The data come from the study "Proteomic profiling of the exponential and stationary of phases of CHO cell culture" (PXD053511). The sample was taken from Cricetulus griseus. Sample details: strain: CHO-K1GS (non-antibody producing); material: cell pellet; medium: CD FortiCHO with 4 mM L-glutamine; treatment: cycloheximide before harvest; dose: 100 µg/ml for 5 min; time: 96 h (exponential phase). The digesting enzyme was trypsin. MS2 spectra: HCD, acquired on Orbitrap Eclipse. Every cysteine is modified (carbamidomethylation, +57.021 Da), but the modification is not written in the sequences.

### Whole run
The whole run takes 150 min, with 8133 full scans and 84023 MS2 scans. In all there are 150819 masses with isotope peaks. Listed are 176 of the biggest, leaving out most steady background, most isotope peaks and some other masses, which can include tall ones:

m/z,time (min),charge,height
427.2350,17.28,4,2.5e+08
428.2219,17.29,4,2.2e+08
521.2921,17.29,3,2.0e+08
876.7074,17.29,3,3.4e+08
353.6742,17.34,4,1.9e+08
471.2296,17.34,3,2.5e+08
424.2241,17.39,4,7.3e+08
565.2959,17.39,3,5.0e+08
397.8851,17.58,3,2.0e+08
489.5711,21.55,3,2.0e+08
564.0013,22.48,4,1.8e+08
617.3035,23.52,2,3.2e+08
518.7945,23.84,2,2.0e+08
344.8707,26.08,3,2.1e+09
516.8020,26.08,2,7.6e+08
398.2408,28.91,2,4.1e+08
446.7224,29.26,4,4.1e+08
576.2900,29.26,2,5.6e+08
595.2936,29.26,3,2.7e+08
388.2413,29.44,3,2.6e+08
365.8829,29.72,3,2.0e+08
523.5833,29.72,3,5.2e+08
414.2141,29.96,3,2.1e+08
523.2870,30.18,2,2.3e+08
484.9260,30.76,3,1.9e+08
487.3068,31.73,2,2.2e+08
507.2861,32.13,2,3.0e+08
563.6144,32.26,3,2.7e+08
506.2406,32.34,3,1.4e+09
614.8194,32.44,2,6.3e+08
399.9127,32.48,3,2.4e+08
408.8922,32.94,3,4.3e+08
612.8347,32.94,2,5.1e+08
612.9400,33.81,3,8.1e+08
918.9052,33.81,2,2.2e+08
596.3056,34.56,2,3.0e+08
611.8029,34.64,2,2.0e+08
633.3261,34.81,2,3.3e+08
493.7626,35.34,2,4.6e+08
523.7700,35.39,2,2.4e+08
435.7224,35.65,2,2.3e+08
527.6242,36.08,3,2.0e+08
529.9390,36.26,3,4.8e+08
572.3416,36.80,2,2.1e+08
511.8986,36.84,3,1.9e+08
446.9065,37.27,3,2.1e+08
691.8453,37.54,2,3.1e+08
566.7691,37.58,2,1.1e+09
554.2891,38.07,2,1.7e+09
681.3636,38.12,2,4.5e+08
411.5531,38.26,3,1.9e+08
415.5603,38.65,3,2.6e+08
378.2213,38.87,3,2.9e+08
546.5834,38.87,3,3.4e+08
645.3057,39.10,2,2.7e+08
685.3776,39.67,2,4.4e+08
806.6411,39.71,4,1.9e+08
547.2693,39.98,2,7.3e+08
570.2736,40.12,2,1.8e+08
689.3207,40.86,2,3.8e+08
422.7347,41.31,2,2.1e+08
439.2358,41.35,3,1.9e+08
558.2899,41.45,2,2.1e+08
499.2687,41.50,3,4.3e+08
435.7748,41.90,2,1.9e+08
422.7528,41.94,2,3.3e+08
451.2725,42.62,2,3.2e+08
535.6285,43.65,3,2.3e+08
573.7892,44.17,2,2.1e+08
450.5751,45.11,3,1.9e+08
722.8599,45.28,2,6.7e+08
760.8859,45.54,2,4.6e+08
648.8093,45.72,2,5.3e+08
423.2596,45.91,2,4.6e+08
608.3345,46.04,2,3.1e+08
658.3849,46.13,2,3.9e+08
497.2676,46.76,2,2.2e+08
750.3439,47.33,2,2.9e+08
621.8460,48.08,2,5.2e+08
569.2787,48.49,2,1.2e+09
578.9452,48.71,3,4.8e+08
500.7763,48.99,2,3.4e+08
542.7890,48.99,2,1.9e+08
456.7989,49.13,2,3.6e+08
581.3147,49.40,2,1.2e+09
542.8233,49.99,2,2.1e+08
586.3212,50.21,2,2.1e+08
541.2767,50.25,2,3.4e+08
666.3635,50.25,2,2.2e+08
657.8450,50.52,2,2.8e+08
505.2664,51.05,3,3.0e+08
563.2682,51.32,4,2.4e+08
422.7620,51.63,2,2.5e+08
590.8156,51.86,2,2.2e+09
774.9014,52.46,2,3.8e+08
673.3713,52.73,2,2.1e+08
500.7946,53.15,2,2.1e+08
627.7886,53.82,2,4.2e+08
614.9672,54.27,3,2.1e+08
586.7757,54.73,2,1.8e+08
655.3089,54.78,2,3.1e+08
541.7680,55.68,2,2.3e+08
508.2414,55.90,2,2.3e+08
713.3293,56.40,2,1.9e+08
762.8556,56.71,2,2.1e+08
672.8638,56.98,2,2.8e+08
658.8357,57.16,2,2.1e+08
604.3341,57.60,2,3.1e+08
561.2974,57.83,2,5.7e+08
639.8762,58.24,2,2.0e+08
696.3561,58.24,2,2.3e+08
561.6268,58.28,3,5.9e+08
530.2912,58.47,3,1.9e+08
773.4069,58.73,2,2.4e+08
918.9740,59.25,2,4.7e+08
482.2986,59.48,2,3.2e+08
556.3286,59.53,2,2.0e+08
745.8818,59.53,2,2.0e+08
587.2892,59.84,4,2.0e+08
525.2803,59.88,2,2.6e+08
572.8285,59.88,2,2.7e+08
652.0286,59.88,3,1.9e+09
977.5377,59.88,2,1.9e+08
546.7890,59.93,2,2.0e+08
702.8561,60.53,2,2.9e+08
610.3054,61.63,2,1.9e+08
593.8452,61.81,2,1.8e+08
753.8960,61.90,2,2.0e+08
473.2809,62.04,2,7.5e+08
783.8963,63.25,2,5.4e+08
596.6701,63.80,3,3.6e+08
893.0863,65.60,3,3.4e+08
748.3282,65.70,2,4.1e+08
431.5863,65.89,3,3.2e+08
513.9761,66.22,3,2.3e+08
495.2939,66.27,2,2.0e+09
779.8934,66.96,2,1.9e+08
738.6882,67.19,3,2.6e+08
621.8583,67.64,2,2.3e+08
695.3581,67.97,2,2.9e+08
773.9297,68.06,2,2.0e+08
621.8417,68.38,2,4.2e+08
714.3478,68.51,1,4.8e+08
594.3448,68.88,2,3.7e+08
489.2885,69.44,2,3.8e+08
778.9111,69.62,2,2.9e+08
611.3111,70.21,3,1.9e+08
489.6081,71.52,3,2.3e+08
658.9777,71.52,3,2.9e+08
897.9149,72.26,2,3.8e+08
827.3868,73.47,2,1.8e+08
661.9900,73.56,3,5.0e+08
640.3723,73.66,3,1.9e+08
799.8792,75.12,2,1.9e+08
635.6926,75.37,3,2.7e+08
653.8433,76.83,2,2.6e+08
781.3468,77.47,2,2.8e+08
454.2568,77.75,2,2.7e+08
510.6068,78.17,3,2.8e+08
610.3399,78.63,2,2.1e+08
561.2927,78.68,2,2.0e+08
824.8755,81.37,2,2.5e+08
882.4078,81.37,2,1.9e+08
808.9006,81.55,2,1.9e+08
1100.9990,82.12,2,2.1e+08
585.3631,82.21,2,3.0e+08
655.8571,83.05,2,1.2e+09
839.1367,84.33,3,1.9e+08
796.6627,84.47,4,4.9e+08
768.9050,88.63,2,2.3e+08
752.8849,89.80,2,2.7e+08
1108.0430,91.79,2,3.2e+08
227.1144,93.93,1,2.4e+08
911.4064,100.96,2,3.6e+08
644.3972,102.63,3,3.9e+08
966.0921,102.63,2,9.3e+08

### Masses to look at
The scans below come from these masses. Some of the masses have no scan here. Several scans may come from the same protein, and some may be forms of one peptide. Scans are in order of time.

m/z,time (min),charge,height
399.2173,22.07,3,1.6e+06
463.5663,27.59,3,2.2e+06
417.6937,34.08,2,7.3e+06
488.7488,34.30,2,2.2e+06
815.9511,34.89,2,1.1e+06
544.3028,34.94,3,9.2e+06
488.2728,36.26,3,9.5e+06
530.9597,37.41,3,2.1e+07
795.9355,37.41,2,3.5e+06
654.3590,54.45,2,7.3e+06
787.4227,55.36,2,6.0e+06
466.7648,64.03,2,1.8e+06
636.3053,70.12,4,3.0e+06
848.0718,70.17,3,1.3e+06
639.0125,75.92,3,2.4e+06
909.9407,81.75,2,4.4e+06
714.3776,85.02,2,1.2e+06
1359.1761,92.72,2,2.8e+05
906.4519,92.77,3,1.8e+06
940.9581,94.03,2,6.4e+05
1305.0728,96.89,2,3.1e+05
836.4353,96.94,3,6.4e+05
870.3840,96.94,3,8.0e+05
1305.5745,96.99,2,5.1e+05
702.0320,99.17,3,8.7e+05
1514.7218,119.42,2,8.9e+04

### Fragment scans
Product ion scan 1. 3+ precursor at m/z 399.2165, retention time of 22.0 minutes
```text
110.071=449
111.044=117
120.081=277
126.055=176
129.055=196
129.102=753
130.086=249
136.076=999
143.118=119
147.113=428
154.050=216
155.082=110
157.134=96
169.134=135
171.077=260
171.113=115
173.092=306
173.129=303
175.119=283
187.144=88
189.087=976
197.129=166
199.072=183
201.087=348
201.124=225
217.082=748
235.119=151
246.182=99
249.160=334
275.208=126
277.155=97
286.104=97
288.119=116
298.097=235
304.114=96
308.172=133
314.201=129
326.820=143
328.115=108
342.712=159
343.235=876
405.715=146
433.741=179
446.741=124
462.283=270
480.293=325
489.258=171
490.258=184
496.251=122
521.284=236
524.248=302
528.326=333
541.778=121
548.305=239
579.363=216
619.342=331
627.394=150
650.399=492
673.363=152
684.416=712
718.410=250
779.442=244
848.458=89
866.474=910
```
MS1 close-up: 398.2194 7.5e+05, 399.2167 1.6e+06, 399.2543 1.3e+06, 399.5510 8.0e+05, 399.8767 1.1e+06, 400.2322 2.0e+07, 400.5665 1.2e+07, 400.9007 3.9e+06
Candidates, best first:
- ISESEAVHPVK [0.99]
Ion assignments:
y1	147.113
y2	246.182
y3	343.235
y4	480.293
y5	579.363
y6	650.399
y7	779.442
y8	866.474
y8(2+)	433.741
y10(2+)	541.778
b2	201.124
y1-H2O	129.102
y1-NH3	130.086
y4-H2O	462.283
y8-H2O	848.458
y9-H2O(2+)	489.258
a2	173.129
internal SES-H2O	286.104
internal SEA	288.119
internal SES	304.114
internal AVH	308.172
imm. H	110.071

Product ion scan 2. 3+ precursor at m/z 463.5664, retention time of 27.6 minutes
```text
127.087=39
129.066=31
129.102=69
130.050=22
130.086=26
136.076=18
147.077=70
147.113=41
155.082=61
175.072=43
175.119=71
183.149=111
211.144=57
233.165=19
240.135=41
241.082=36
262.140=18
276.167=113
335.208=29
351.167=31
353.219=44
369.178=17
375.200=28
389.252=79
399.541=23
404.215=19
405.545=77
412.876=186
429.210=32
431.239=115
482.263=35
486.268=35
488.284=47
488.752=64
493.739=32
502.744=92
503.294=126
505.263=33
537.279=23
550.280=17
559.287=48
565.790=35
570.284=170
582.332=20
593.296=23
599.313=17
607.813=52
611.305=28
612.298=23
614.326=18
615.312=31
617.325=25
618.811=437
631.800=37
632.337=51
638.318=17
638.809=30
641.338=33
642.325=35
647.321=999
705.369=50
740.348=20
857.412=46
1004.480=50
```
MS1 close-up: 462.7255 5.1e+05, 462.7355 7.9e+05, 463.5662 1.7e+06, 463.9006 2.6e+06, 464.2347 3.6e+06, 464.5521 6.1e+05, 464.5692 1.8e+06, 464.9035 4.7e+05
Candidates, best first:
- SSPLFSQHTAADK [0.90]
Ion assignments:
y1	147.113
y2	262.140
y4	404.215
y5	505.263
y6	642.325
y8	857.412
y8(2+)	429.210
y9	1004.480
y9(2+)	502.744
y10(2+)	559.287
y11(2+)	607.813
y11(3+)	405.545
b2	175.072
y1-H2O	129.102
y1-NH3	130.086
y9-H2O(2+)	493.739
y10-H2O(2+)	550.280
a2	147.077
Probable co-eluting peptide: LRQENMELAER/3 at m/z 463.57, with y1 175.119, y3 375.200, y4 488.284, y5 617.325, b5 641.338

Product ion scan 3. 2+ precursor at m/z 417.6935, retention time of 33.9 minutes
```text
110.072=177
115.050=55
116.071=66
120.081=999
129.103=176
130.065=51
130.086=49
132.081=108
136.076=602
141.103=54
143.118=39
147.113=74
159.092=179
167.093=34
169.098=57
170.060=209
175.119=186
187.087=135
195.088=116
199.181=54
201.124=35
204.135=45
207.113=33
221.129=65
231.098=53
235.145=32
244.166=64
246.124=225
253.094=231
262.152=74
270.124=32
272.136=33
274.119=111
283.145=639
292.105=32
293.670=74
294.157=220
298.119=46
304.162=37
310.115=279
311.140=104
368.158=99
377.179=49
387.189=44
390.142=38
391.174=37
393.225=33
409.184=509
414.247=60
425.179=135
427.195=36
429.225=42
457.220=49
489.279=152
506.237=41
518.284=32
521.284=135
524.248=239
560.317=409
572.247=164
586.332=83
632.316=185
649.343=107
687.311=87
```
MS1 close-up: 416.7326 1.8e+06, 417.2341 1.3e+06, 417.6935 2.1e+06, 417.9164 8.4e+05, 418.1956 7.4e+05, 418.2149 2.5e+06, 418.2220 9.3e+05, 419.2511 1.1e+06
Candidates, best first:
- FYVGHDP [0.99]
Ion assignments:
y1	116.071
y2	231.098
y3	368.158
y4	425.179
y5	524.248
y6	687.311
b2	311.140
y5-H2O	506.237
a2	283.145
prec-NH3(2+)	409.184
internal GH-CO	167.093
internal GH	195.088
internal HD	253.094
internal VGH	294.157
internal GHD	310.115
internal YVGH	457.220
imm. H	110.072
imm. F	120.081
imm. Y	136.076

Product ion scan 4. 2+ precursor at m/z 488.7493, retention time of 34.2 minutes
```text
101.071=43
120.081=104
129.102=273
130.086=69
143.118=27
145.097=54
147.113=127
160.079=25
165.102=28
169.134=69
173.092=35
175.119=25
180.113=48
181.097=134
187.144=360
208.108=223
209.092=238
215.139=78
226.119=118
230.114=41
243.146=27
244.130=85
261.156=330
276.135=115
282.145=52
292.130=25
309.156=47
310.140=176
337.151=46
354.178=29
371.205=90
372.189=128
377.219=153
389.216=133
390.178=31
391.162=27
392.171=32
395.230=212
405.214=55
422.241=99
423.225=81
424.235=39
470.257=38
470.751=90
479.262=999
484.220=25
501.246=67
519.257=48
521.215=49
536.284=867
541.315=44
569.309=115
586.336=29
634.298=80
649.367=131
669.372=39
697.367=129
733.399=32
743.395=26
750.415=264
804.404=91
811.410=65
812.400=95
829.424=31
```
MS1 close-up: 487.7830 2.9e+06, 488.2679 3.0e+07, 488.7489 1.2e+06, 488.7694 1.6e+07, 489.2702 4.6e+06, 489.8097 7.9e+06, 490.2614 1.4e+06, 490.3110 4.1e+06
Candidates, best first:
- TAGLLEGCR [0.90]
Ion assignments:
y1	175.119
y3	392.171
y4	521.215
y5	634.298
y7	804.404
b2	173.092
b3	230.114
a2	145.097

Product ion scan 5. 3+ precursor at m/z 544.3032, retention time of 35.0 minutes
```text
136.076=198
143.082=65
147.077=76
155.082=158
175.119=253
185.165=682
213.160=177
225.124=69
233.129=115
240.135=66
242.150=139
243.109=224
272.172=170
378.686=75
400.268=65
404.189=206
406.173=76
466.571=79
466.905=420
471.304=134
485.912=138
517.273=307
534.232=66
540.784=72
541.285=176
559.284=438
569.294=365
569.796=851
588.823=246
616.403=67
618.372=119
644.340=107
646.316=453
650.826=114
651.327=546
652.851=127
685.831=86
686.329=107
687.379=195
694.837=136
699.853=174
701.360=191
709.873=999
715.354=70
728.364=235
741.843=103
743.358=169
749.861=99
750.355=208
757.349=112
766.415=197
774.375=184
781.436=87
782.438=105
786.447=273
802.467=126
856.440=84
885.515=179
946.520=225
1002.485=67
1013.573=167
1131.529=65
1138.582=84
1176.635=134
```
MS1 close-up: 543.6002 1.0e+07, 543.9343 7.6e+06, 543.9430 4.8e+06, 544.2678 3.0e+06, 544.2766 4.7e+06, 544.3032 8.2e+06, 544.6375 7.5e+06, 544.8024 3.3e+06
Candidates, best first:
- VINQYQVVKPTADR [0.99]
Ion assignments:
y1	175.119
y5	559.284
y6	687.379
y7	786.447
y8	885.515
y9	1013.573
y10	1176.635
y10(2+)	588.823
y11(2+)	652.851
y12(2+)	709.873
y13(2+)	766.415
b2	213.160
y11-NH3(2+)	644.340
y12-NH3(2+)	701.360
a2	185.165
internal NQY	406.173
internal NQYQ	534.232
imm. Y	136.076
Probable co-eluting peptide: LQEKEDLQELNDR/3 at m/z 543.94, with b2 242.150, y3 404.189, y4 517.273, y5 646.316, b6 743.358, y6 774.375, b7 856.440, y8 1002.485, y9 1131.529

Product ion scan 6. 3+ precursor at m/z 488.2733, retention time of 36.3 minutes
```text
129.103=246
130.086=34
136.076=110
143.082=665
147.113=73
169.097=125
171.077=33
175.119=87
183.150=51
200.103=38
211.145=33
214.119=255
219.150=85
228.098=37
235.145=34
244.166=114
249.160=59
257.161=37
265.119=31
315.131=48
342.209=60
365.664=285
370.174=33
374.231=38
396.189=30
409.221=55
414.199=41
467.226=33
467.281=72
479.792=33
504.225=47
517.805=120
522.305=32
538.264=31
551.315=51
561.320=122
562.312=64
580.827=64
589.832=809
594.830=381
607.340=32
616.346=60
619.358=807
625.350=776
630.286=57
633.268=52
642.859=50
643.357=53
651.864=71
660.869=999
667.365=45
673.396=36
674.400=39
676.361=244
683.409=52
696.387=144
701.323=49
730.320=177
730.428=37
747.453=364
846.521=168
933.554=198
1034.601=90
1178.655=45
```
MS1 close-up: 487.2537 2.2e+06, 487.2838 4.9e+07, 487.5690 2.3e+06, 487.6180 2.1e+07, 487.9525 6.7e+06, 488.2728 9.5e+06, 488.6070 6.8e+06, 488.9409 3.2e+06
Candidates, best first:
- AAAAGSTSVKPIFSR [0.99]
Ion assignments:
y1	175.119
y3	409.221
y4	522.305
y5	619.358
y6	747.453
y6(2+)	374.231
y7	846.521
y8	933.554
y8(2+)	467.281
y9	1034.601
y9(2+)	517.805
y10(2+)	561.320
y11	1178.655
y11(2+)	589.832
y12(2+)	625.350
y13(2+)	660.869
y14(2+)	696.387
b2	143.082
b3	214.119
y6-NH3	730.428
y11-H2O(2+)	580.827
y12-H2O(2+)	616.346
y13-H2O(2+)	651.864
internal PI-CO	183.150
internal AAG	200.103
internal PI	211.145

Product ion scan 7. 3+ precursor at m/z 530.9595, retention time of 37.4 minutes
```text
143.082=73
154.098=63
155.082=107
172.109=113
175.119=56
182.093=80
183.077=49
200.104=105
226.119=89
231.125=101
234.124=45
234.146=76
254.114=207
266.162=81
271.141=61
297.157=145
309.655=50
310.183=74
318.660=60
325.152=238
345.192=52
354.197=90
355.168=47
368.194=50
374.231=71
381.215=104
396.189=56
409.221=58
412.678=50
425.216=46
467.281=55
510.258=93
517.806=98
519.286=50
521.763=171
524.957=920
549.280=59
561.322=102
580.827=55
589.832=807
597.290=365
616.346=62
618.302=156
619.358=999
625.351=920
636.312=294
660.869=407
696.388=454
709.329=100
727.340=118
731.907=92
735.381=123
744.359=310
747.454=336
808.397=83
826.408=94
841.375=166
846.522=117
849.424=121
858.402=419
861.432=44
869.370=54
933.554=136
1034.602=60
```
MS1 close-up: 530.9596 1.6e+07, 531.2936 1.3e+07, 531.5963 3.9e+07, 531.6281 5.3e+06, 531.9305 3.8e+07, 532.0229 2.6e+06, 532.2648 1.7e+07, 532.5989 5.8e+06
Relative to scan 6, this peptide measures about 128.06 Da heavier. Recurring here: scan 6's y8(2+), y9, y9(2+), y10(2+), y11(2+), y12(2+), y13(2+) and y14(2+). Moved by the same mass: that scan's b2 to 271.141 (b3 here).
Candidates, best first:
- QAAAAGSTSVKPIFSR [0.99]
Ion assignments:
y1	175.119
y3	409.221
y5	619.358
y5(2+)	310.183
y6	747.454
y6(2+)	374.231
y7	846.522
y8	933.554
y8(2+)	467.281
y9	1034.602
y9(2+)	517.806
y10(2+)	561.322
y11(2+)	589.832
y12(2+)	625.351
y13(2+)	660.869
y14(2+)	696.388
y15(2+)	731.907
b2	200.104
b3	271.141
y11-H2O(2+)	580.827
y12-H2O(2+)	616.346
b2-H2O	182.093
b2-NH3	183.077
b3-NH3	254.114
b4-NH3	325.152
b5-NH3	396.189
b9-H2O	727.340
b10-H2O	826.408
a2	172.109
prec-H2O(3+)	524.957
internal AA	143.082
Probable co-eluting peptide: KHPDASVNFSEFSK/3 at m/z 531.60, with y2 234.146, b2 266.162, y3 381.215, y4 510.258, b5 549.280, y5 597.290, b6 636.312, b7 735.381, y6 744.359, b8 849.424, y7 858.402

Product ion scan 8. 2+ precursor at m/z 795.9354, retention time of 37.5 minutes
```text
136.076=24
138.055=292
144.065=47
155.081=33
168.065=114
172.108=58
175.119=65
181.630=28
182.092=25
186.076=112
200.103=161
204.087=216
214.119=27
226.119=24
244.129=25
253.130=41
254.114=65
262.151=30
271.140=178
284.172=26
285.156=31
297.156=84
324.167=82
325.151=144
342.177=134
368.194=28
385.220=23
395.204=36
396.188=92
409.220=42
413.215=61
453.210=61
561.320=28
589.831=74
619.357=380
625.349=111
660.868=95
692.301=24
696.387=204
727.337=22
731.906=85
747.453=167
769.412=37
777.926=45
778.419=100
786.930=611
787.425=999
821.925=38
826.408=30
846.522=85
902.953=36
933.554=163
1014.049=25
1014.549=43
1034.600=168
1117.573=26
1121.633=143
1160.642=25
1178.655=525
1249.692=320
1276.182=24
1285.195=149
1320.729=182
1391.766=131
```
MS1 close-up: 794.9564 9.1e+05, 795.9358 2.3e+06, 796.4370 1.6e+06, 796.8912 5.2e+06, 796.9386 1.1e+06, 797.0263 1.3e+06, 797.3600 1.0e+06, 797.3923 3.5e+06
Same neutral mass as scan 7, at another charge and at about the same time. Shared peaks include that scan's y8, y9, y10(2+), y11(2+), y12(2+), y13(2+), y14(2+) and y15(2+).
Candidates, best first:
- QAAAAGSTSVKPIFSR [0.99]
Ion assignments:
y1	175.119
y2	262.151
y3	409.220
y5	619.357
y6	747.453
y7	846.522
y8	933.554
y9	1034.600
y10	1121.633
y10(2+)	561.320
y11	1178.655
y11(2+)	589.831
y12	1249.692
y12(2+)	625.349
y13	1320.729
y13(2+)	660.868
y14	1391.766
y14(2+)	696.387
y15(2+)	731.906
b2	200.103
b3	271.140
b4	342.177
b5	413.215
y11-H2O	1160.642
b2-H2O	182.092
b3-H2O	253.130
b3-NH3	254.114
b4-H2O	324.167
b4-NH3	325.151
b5-H2O	395.204
b5-NH3	396.188
b6-NH3	453.210
b9-H2O	727.337
b10-H2O	826.408
a2	172.108
a5	385.220
prec-H2O(2+)	786.930
prec-NH3(2+)	787.425
internal AAA	214.119
internal AAAA	285.156

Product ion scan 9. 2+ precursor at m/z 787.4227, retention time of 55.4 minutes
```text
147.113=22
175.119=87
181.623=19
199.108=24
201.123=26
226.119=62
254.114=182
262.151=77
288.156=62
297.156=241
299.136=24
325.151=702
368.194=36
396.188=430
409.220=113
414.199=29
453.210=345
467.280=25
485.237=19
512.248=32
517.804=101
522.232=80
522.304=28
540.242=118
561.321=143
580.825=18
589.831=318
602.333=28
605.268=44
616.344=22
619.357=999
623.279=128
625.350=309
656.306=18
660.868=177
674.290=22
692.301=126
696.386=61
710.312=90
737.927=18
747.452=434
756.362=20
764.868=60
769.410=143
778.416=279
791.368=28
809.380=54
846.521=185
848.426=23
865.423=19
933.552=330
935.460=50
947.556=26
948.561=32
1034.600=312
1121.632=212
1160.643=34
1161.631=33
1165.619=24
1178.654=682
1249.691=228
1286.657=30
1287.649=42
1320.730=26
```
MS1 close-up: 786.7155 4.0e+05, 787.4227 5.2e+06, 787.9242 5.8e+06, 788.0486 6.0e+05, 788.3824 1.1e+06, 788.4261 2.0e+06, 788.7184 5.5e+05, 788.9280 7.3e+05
Relative to scan 8, the neutral mass is about 17.03 Da lighter. Recurring here: scan 8's y10(2+), y11, y11(2+), y12, y12(2+), y13, y13(2+) and y14(2+). Moved by the same mass: scan 8's b3 to 254.114, b4 to 325.151, b5 to 396.188.
Candidates, best first:
- [-17.0265]-QAAAAGSTSVKPIFSR [0.99]
Ion assignments:
y1	175.119
y2	262.151
y3	409.220
y4	522.304
y5	619.357
y6	747.452
y7	846.521
y8	933.552
y8(2+)	467.280
y9	1034.600
y9(2+)	517.804
y10	1121.632
y10(2+)	561.321
y11	1178.654
y11(2+)	589.831
y12	1249.691
y12(2+)	625.350
y13	1320.730
y13(2+)	660.868
y14(2+)	696.386
b3	254.114
b4	325.151
b5	396.188
b6	453.210
b7	540.242
b13	1165.619
y5-NH3	602.333
y11-H2O	1160.643
y11-NH3	1161.631
y11-H2O(2+)	580.825
y12-H2O(2+)	616.344
b7-H2O	522.232
b8-H2O	623.279
b9-H2O	710.312
b10-H2O	809.380
a3	226.119
a4	297.156
a5	368.194
a7	512.248
prec-H2O(2+)	778.416
internal TSV	288.156

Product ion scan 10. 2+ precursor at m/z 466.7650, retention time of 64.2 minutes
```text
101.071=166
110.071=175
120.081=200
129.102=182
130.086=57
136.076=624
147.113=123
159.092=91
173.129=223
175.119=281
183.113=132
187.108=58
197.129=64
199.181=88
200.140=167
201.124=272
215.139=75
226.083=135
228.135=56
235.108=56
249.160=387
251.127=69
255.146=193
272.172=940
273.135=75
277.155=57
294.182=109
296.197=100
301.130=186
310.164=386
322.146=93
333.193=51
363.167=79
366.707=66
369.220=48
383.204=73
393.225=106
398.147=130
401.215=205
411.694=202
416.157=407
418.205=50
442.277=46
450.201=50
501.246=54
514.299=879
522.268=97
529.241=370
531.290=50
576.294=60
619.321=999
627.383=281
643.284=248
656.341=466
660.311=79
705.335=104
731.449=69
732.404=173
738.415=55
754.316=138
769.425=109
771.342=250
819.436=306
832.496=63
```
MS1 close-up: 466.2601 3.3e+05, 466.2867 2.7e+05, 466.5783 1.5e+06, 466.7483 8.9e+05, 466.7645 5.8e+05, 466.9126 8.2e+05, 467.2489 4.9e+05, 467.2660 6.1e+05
Candidates, best first:
- ISLPEAFR [0.99]
Ion assignments:
y1	175.119
y3	393.225
y4	522.268
y5	619.321
y5(2+)	310.164
y6	732.404
y6(2+)	366.707
y7	819.436
b2	201.124
y7-H2O(2+)	401.215
b2-H2O	183.113
b3-H2O	296.197
a2	173.129
imm. F	120.081
Probable co-eluting peptide: HYDLNQLLEPR/3 at m/z 466.58, with y2 272.172, b2 301.130, b3 416.157, y4 514.299, b4 529.241, y5 627.383, b5 643.284, b6 771.342

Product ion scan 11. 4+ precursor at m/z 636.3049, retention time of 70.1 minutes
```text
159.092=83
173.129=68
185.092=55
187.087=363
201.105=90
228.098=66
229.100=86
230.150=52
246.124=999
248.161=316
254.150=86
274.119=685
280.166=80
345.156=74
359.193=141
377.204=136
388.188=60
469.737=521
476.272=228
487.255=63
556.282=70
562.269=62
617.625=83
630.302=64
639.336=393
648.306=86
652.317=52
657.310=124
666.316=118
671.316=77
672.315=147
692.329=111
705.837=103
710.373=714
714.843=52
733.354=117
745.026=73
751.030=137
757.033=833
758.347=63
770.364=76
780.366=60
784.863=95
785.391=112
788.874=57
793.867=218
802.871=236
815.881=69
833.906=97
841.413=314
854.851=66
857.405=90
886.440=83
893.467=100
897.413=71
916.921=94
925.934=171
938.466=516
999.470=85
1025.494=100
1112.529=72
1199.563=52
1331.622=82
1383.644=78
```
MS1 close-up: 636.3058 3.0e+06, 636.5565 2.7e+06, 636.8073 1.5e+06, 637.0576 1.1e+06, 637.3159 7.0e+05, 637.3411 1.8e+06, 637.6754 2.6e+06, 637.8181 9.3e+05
Candidates, best first:
- SWASLFHDSKPSSSSPMAYVETK [0.99]
Ion assignments:
y2	248.161
y3	377.204
y4	476.272
y5	639.336
y6	710.373
y7	841.413
y8	938.466
y8(2+)	469.737
y9	1025.494
y10	1112.529
y11	1199.563
y13	1383.644
y16(2+)	857.405
y17(2+)	925.934
y17(3+)	617.625
y18(2+)	999.470
y20(3+)	733.354
y21(3+)	757.033
b2	274.119
b3	345.156
b15(2+)	802.871
b17(2+)	916.921
y2-H2O	230.150
y3-H2O	359.193
b15-H2O(2+)	793.867
a2	246.124
internal PS	185.092
internal PM-CO	201.105
internal PM	229.100
internal PMAYV	562.269
imm. W	159.092

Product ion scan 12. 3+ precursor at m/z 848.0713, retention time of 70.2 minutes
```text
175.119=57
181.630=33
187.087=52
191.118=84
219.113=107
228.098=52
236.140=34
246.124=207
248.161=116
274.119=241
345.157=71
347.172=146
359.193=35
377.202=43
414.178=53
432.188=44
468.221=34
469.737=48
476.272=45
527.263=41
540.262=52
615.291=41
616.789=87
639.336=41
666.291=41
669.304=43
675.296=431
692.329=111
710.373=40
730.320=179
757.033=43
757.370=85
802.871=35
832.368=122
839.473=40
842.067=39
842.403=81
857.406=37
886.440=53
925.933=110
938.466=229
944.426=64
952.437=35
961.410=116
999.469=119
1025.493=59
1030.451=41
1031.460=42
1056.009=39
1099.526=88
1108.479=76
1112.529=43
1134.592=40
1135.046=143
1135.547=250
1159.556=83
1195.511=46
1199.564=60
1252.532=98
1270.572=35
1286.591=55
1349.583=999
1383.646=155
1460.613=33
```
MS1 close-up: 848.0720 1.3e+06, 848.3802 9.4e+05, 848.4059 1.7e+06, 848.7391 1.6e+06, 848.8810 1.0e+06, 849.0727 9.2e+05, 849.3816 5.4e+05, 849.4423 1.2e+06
Same neutral mass as scan 11, in a different charge state and at about the same time. The peaks in common include that scan's y9, y10, y11, y13, y16(2+), y17(2+), y18(2+) and y21(3+).
Candidates, best first:
- SWASLFHDSKPSSSSPMAYVETK [0.99]
Ion assignments:
y2	248.161
y3	377.202
y4	476.272
y5	639.336
y6	710.373
y8	938.466
y8(2+)	469.737
y9	1025.493
y10	1112.529
y11	1199.564
y12	1286.591
y13	1383.646
y16(2+)	857.406
y17(2+)	925.933
y18(2+)	999.469
y19(2+)	1056.009
y20(2+)	1099.526
y21(2+)	1135.046
y21(3+)	757.033
b2	274.119
b3	345.157
b4	432.188
b8	944.426
b9	1031.460
b10	1159.556
b15(2+)	802.871
b18(2+)	952.437
y3-H2O	359.193
b4-H2O	414.178
b5-H2O	527.263
a2	246.124
prec-H2O(3+)	842.067
internal HDSK	468.221
y21(3+) 13C	757.370
prec-H2O(3+) 13C	842.403
y21(2+) 13C	1135.547
Probable co-eluting peptide: FAQPGSFEYEYAMR/2 at m/z 848.38, with y1 175.119, b2 219.113, b3 347.172, y4 540.262, y5 669.304, y6 832.368, y7 961.410, y8 1108.479, y9 1195.511, y10 1252.532, y11 1349.583

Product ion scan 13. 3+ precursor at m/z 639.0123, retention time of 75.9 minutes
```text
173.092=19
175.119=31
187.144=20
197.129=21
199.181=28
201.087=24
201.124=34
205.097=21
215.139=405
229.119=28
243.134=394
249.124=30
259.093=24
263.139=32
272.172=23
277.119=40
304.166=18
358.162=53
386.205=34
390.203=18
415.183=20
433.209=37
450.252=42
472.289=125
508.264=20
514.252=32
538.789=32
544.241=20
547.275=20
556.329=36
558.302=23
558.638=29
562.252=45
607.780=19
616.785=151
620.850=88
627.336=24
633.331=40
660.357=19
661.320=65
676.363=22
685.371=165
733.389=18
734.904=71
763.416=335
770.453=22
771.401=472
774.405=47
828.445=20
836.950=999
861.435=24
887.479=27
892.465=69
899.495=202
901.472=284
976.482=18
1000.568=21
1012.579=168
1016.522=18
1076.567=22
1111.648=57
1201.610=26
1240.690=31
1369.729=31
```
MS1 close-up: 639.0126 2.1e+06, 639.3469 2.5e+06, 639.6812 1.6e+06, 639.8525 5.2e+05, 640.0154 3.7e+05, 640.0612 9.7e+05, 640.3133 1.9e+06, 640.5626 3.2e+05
Candidates, best first:
- IEFGVEEVIKPSDSLPR [0.99]
Ion assignments:
y1	175.119
y2	272.172
y4	472.289
y7	771.401
y7(2+)	386.205
y8	899.495
y8(2+)	450.252
y9	1012.579
y10	1111.648
y10(2+)	556.329
y11	1240.690
y11(2+)	620.850
y12	1369.729
y12(2+)	685.371
y13(2+)	734.904
y14(2+)	763.416
y15(2+)	836.950
y15(3+)	558.302
y16(2+)	901.472
b2	243.134
b3	390.203
b9	1016.522
y12-H2O(2+)	676.363
y16-H2O(2+)	892.465
a2	215.139
prec-NH3(3+)	633.331
internal SL	201.124
internal FG	205.097
internal VE	229.119
internal EF-CO	249.124
internal EE	259.093
internal EF	277.119
internal FGV	304.166
internal VEE	358.162
internal GVEE	415.183
internal EFGV	433.209
y15(3+) 13C	558.638

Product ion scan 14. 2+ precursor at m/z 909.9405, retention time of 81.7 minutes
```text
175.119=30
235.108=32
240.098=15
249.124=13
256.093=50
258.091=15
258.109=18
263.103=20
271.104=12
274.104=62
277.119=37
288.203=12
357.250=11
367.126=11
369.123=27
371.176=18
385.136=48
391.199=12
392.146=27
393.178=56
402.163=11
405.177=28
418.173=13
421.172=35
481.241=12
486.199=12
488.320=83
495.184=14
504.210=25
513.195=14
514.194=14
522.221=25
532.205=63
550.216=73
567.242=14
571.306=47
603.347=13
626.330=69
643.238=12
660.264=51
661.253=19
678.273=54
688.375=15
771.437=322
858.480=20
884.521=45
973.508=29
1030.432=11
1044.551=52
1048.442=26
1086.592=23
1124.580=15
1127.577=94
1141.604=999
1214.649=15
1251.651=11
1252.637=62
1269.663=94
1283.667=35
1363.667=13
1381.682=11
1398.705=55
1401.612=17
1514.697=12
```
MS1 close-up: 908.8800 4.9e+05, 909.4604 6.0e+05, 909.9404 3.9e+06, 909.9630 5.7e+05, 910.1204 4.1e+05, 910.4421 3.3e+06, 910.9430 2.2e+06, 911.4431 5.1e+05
Candidates, best first:
- GTDFEQPCLPADSLLR [0.99]
Ion assignments:
y1	175.119
y2	288.203
y4	488.320
y5	603.347
y7	771.437
y8	884.521
y9	1044.551
y10	1141.604
y10(2+)	571.306
y11	1269.663
y12	1398.705
b3	274.104
b4	421.172
b5	550.216
b6	678.273
b9	1048.442
y10-NH3	1124.580
y11-H2O	1251.651
y11-NH3	1252.637
y11-H2O(2+)	626.330
y12-NH3	1381.682
b3-H2O	256.093
b5-H2O	532.205
b6-H2O	660.264
b6-NH3	661.253
b9-H2O	1030.432
a4	393.178
a5	522.221
internal DF-CO	235.108
internal EQ-H2O	240.098
internal FE-CO	249.124
internal PC	258.091
internal EQ	258.109
internal DF	263.103
internal FE	277.119
internal PCL	371.176
internal DFE	392.146
internal FEQ	405.177

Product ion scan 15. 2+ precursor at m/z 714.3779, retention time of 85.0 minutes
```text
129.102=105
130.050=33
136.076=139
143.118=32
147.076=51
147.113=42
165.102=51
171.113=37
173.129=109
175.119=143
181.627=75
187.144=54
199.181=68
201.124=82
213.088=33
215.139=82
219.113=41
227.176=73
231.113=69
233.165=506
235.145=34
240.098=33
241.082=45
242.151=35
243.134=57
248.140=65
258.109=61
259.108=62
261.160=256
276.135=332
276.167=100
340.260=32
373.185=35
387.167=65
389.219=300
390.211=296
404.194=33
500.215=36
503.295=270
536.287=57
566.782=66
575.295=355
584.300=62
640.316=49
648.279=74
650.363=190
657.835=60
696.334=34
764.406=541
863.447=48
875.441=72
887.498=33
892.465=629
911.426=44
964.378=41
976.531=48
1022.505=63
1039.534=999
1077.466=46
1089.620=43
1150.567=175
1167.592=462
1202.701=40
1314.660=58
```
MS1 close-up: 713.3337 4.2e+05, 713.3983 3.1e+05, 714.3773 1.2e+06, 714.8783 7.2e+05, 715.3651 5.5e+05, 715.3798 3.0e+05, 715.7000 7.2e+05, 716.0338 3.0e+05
Candidates, best first:
- IFQFQNFINTR [0.99]
Ion assignments:
y1	175.119
y2	276.167
y3	390.211
y4	503.295
y5	650.363
y6	764.406
y7	892.465
y8	1039.534
y9	1167.592
y9(2+)	584.300
y10	1314.660
y10(2+)	657.835
b2	261.160
b3	389.219
b4	536.287
y3-NH3	373.185
y7-NH3	875.441
y8-NH3	1022.505
y9-NH3	1150.567
y9-H2O(2+)	575.295
a2	233.165
internal FQ-CO	248.140
internal FQ	276.135
internal QFQ	404.194

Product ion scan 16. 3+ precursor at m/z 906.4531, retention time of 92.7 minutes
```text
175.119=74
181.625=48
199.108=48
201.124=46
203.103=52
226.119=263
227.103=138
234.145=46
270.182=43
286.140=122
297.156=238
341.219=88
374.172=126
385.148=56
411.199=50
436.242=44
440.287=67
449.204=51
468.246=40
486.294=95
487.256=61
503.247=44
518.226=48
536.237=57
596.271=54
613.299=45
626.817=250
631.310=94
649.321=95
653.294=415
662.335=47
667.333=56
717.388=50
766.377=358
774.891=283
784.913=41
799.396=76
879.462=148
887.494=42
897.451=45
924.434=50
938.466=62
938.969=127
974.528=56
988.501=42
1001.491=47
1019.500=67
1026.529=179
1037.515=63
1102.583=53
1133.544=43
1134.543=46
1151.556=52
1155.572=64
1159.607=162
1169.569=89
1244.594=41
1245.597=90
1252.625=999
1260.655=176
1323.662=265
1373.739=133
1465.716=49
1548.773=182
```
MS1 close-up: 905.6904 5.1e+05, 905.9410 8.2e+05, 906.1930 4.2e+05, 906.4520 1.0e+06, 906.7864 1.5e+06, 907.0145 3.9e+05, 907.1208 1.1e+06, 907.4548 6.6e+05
Candidates, best first:
- TTTYSISSTLNPQAPEFILGCTTSK [0.99]
Ion assignments:
y2	234.145
y4	436.242
y5	596.271
y6	653.294
y7	766.377
y8	879.462
y9	1026.529
y10	1155.572
y11	1252.625
y11(2+)	626.817
y12	1323.662
y12(2+)	662.335
y14	1548.773
y14(2+)	774.891
b2	203.103
b6	667.333
b11	1169.569
b14	1465.716
b3-H2O	286.140
b4-H2O	449.204
b5-H2O	536.237
b6-H2O	649.321
b9-H2O	924.434
b10-H2O	1037.515
b11-H2O	1151.556
internal PE-CO	199.108
internal SI	201.124
internal PQ	226.119
internal PE	227.103
internal PQA	297.156
internal PEF	374.172
internal NPQA	411.199
internal PEFI	487.256

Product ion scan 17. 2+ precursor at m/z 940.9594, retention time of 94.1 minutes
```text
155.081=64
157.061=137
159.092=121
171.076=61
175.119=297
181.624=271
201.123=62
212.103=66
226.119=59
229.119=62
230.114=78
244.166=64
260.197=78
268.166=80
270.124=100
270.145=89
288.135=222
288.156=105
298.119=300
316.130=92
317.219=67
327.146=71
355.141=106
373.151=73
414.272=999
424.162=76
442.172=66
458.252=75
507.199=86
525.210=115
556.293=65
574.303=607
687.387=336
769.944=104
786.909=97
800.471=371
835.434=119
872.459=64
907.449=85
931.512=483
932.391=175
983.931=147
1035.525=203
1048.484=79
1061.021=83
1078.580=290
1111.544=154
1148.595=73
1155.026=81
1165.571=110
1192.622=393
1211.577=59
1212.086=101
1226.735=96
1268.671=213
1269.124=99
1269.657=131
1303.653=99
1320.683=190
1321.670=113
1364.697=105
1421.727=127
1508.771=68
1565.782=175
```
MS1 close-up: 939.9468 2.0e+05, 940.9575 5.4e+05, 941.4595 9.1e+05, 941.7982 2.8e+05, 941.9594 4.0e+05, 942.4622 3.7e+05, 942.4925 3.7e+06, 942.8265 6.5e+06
Candidates, best first:
- EWGSTQNFMLLCPGLK [0.99]
Ion assignments:
y2	260.197
y3	317.219
y4	414.272
y5	574.303
y6	687.387
y7	800.471
y8	931.512
y9	1078.580
y10	1192.622
y11	1320.683
y12	1421.727
y13	1508.771
y14	1565.782
b2	316.130
b3	373.151
y11-NH3	1303.653
b2-H2O	298.119
b3-H2O	355.141
b4-H2O	442.172
b8-H2O	932.391
a2	288.135
internal PG	155.081
internal TQ-H2O	212.103
internal TQ	230.114
internal PGL	268.166
imm. W	159.092

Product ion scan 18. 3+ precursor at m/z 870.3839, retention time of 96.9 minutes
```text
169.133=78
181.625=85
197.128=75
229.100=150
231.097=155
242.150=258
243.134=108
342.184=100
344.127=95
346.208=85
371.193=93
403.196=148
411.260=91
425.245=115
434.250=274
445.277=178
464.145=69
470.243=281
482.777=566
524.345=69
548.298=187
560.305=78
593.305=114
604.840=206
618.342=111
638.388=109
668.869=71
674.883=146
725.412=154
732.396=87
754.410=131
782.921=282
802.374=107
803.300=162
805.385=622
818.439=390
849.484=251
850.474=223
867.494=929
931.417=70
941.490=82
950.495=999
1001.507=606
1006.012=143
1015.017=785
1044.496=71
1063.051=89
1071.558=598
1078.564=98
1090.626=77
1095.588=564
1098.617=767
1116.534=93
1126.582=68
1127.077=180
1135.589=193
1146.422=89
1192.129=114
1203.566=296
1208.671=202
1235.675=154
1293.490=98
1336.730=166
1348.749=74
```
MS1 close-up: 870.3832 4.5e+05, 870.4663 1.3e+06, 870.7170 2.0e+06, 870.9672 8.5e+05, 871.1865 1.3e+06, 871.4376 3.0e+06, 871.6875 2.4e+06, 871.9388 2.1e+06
Candidates, best first:
- TCDSPQNPMDFISDPVPDSSFPR [0.90]
Ion assignments:
y5	593.305
y7	805.385
y7(2+)	403.196
y9	1001.507
y10	1116.534
y11	1203.566
b4	464.145
b7	803.300
b10	1146.422
b11	1293.490
Probable co-eluting peptide: IPSLLNTQPMLQLEYTATDLHPEALKDVQAK/4 at m/z 870.22, with y3 346.208, b4 411.260, y4 445.277, b5 524.345, y5 560.305, b6 638.388, b8 867.494, b10 1095.588, y10 1098.617, b11 1208.671, y11 1235.675, b12 1336.730

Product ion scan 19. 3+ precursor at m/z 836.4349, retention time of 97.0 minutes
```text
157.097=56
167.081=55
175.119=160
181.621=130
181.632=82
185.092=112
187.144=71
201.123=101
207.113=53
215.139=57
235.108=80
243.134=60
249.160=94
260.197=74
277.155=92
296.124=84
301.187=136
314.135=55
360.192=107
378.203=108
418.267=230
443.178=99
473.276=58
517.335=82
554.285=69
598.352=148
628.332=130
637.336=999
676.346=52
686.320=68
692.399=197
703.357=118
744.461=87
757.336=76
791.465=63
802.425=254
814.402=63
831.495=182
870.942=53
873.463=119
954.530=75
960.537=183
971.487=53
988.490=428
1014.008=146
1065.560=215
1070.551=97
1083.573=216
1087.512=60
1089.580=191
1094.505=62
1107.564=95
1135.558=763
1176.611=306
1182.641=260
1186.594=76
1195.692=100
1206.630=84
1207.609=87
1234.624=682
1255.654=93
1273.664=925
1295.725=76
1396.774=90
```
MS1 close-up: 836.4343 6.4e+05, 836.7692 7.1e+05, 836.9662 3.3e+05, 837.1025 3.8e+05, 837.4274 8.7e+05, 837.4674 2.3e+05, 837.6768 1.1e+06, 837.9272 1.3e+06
Candidates, best first:
- AYLFAHVADFVPSEESNLVGTLK [0.99]
Ion assignments:
y2	260.197
y4	418.267
y5	517.335
y7	744.461
y8	831.495
y9	960.537
y10	1089.580
y11	1176.611
y12	1273.664
y12(2+)	637.336
b2	235.108
b6	703.357
b7	802.425
b8	873.463
b9	988.490
b10	1135.558
b11	1234.624
y4-NH3(2+)	201.123
y12-H2O	1255.654
y12-H2O(2+)	628.332
a2	207.113
a10	1107.564
a11	1206.630
internal VG	157.097
internal PS-H2O	167.081
internal PS	185.092
internal TL-CO	187.144
internal TL	215.139
internal YL-CO	249.160
internal YL	277.155
internal PSE-H2O	296.124
internal PSE	314.135
internal PSEE	443.178

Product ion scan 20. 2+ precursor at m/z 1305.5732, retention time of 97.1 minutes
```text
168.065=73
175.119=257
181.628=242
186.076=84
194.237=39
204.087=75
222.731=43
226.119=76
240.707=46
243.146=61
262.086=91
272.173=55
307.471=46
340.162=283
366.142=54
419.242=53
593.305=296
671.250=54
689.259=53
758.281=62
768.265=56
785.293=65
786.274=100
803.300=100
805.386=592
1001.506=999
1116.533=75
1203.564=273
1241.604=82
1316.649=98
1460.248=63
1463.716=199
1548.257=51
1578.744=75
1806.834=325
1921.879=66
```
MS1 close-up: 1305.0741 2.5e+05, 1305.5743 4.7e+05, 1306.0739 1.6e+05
Candidates, best first:
- TCDSPQNPMDFISDPVPDSSFPR selected as M+1 [0.99]
Ion assignments:
y1	175.119
y2	272.173
y3	419.242
y5	593.305
y7	805.386
y9	1001.506
y10	1116.533
y11	1203.564
y12	1316.649
y13	1463.716
y14	1578.744
y16	1806.834
b2	262.086
b6	689.259
b7	803.300
b6-H2O	671.250
b7-H2O	785.293
b7-NH3	786.274
internal PQ	226.119
internal PQN	340.162

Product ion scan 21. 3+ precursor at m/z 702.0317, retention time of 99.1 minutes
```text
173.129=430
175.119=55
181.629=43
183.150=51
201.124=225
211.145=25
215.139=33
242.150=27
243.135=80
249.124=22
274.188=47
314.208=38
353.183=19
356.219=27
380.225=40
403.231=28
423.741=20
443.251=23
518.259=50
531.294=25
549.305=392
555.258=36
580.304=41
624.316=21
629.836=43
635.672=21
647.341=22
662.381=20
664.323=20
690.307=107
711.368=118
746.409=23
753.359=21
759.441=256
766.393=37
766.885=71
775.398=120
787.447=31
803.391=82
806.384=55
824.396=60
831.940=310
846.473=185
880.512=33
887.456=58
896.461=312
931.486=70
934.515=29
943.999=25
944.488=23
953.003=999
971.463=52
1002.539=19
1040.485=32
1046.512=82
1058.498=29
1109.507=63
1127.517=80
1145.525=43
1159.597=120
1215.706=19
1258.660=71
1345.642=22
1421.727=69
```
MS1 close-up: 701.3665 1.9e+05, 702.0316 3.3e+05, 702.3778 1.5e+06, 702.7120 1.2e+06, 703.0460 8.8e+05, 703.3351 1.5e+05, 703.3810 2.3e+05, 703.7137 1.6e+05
Candidates, best first:
- EFPHLEAFSSLSPIPGFTK [0.99]
Ion assignments:
y5	549.305
y7	759.441
y7(2+)	380.225
y8	846.473
y8(2+)	423.741
b5	624.316
b6	753.359
b7	824.396
b8	971.463
b9	1058.498
b10	1145.525
b12	1345.642
y5-H2O	531.294
b7-H2O	806.384
b9-H2O	1040.485
b10-H2O	1127.517
b12-H2O(2+)	664.323
a2	249.124
Probable co-eluting peptide: TVLELQYVLDKLGDDEVR/3 at m/z 702.38, with y1 175.119, b2 201.124, y2 274.188, b3 314.208, y3 403.231, b4 443.251, y4 518.259, y6 690.307, y7 803.391, y8 931.486, y9 1046.512, y10 1159.597, y11 1258.660, y12 1421.727

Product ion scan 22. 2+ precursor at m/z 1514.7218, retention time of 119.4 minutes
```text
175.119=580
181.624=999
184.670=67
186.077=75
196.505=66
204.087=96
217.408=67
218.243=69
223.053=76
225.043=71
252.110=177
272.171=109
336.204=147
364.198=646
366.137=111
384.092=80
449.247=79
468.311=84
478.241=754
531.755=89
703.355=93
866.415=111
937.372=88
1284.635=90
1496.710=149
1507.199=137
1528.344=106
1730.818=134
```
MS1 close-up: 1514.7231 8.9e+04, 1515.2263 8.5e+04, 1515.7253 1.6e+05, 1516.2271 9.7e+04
Candidates, best first:
- [+42.0106]-ALHNPQYIFGDFSPDEFNQFFVTPR [0.90]
Ion assignments:
y1	175.119
y2	272.171
y10	1284.635
y12	1496.710
y14	1730.818
b3	364.198
b4	478.241
b6	703.355
b7	866.415
a3	336.204
internal HN	252.110

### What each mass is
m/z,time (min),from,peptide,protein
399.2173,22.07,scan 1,ISESEAVHPVK,Mlycd
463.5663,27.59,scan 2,SSPLFSQHTAADK,Tsr1
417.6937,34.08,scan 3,FYVGHDP,Ndufa6
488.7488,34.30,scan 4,TAGLLEGCR,Usp10
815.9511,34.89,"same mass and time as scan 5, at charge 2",VINQYQVVKPTADR,Usp10
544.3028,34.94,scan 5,VINQYQVVKPTADR,Usp10
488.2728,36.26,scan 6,AAAAGSTSVKPIFSR,Ndufa6
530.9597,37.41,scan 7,QAAAAGSTSVKPIFSR,Ndufa6
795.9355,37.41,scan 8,QAAAAGSTSVKPIFSR,Ndufa6
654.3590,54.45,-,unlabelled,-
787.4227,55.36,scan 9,[-17.0265]-QAAAAGSTSVKPIFSR,Ndufa6
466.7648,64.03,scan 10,ISLPEAFR,Tsr1
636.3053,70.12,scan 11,SWASLFHDSKPSSSSPMAYVETK,Usp10
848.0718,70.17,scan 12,SWASLFHDSKPSSSSPMAYVETK,Usp10
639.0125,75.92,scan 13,IEFGVEEVIKPSDSLPR,Usp10
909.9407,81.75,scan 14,GTDFEQPCLPADSLLR,Usp10
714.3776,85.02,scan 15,IFQFQNFINTR,Tsr1
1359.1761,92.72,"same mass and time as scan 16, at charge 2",TTTYSISSTLNPQAPEFILGCTTSK,Usp10
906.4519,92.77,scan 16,TTTYSISSTLNPQAPEFILGCTTSK,Usp10
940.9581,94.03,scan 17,EWGSTQNFMLLCPGLK,Tsr1
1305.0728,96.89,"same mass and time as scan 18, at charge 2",TCDSPQNPMDFISDPVPDSSFPR,Usp10
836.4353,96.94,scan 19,AYLFAHVADFVPSEESNLVGTLK,Tsr1
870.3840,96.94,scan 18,TCDSPQNPMDFISDPVPDSSFPR,Usp10
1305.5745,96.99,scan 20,TCDSPQNPMDFISDPVPDSSFPR selected as M+1,Usp10
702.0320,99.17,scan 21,EFPHLEAFSSLSPIPGFTK,Mlycd
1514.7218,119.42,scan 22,[+42.0106]-ALHNPQYIFGDFSPDEFNQFFVTPR,Usp10

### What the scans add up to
- Scans 1 and 21: 2 peptides of Malonyl-CoA decarboxylase, mitochondrial (Mlycd, A0A3L7HTW1). These scans cover residues 211-221 and 317-335 of its 492 residues.
- Scans 2, 10, 15, 17 and 19: 5 peptides of Pre-rRNA-processing protein TSR1 homolog (Tsr1, A0A9J7GF57). These scans cover residues 175-182, 196-211, 332-354, 607-617 and 705-717 of its 884 residues.
- Scans 3, 6, 7, 8 and 9: 3 peptides of NADH dehydrogenase [ubiquinone] 1 alpha subcomplex subunit 6 (Ndufa6, G3I0F4). These scans cover residues 8-23 and 122-128 of its 128 residues.
- Scans 4, 5, 11, 12, 13, 14, 16, 18, 20 and 22: 8 peptides of Ubiquitin carboxyl-terminal hydrolase (Usp10, A0A9J7JLI9). These scans cover residues 2-26, 57-98, 207-229, 237-261, 337-359 and 768-781 of its 794 residues.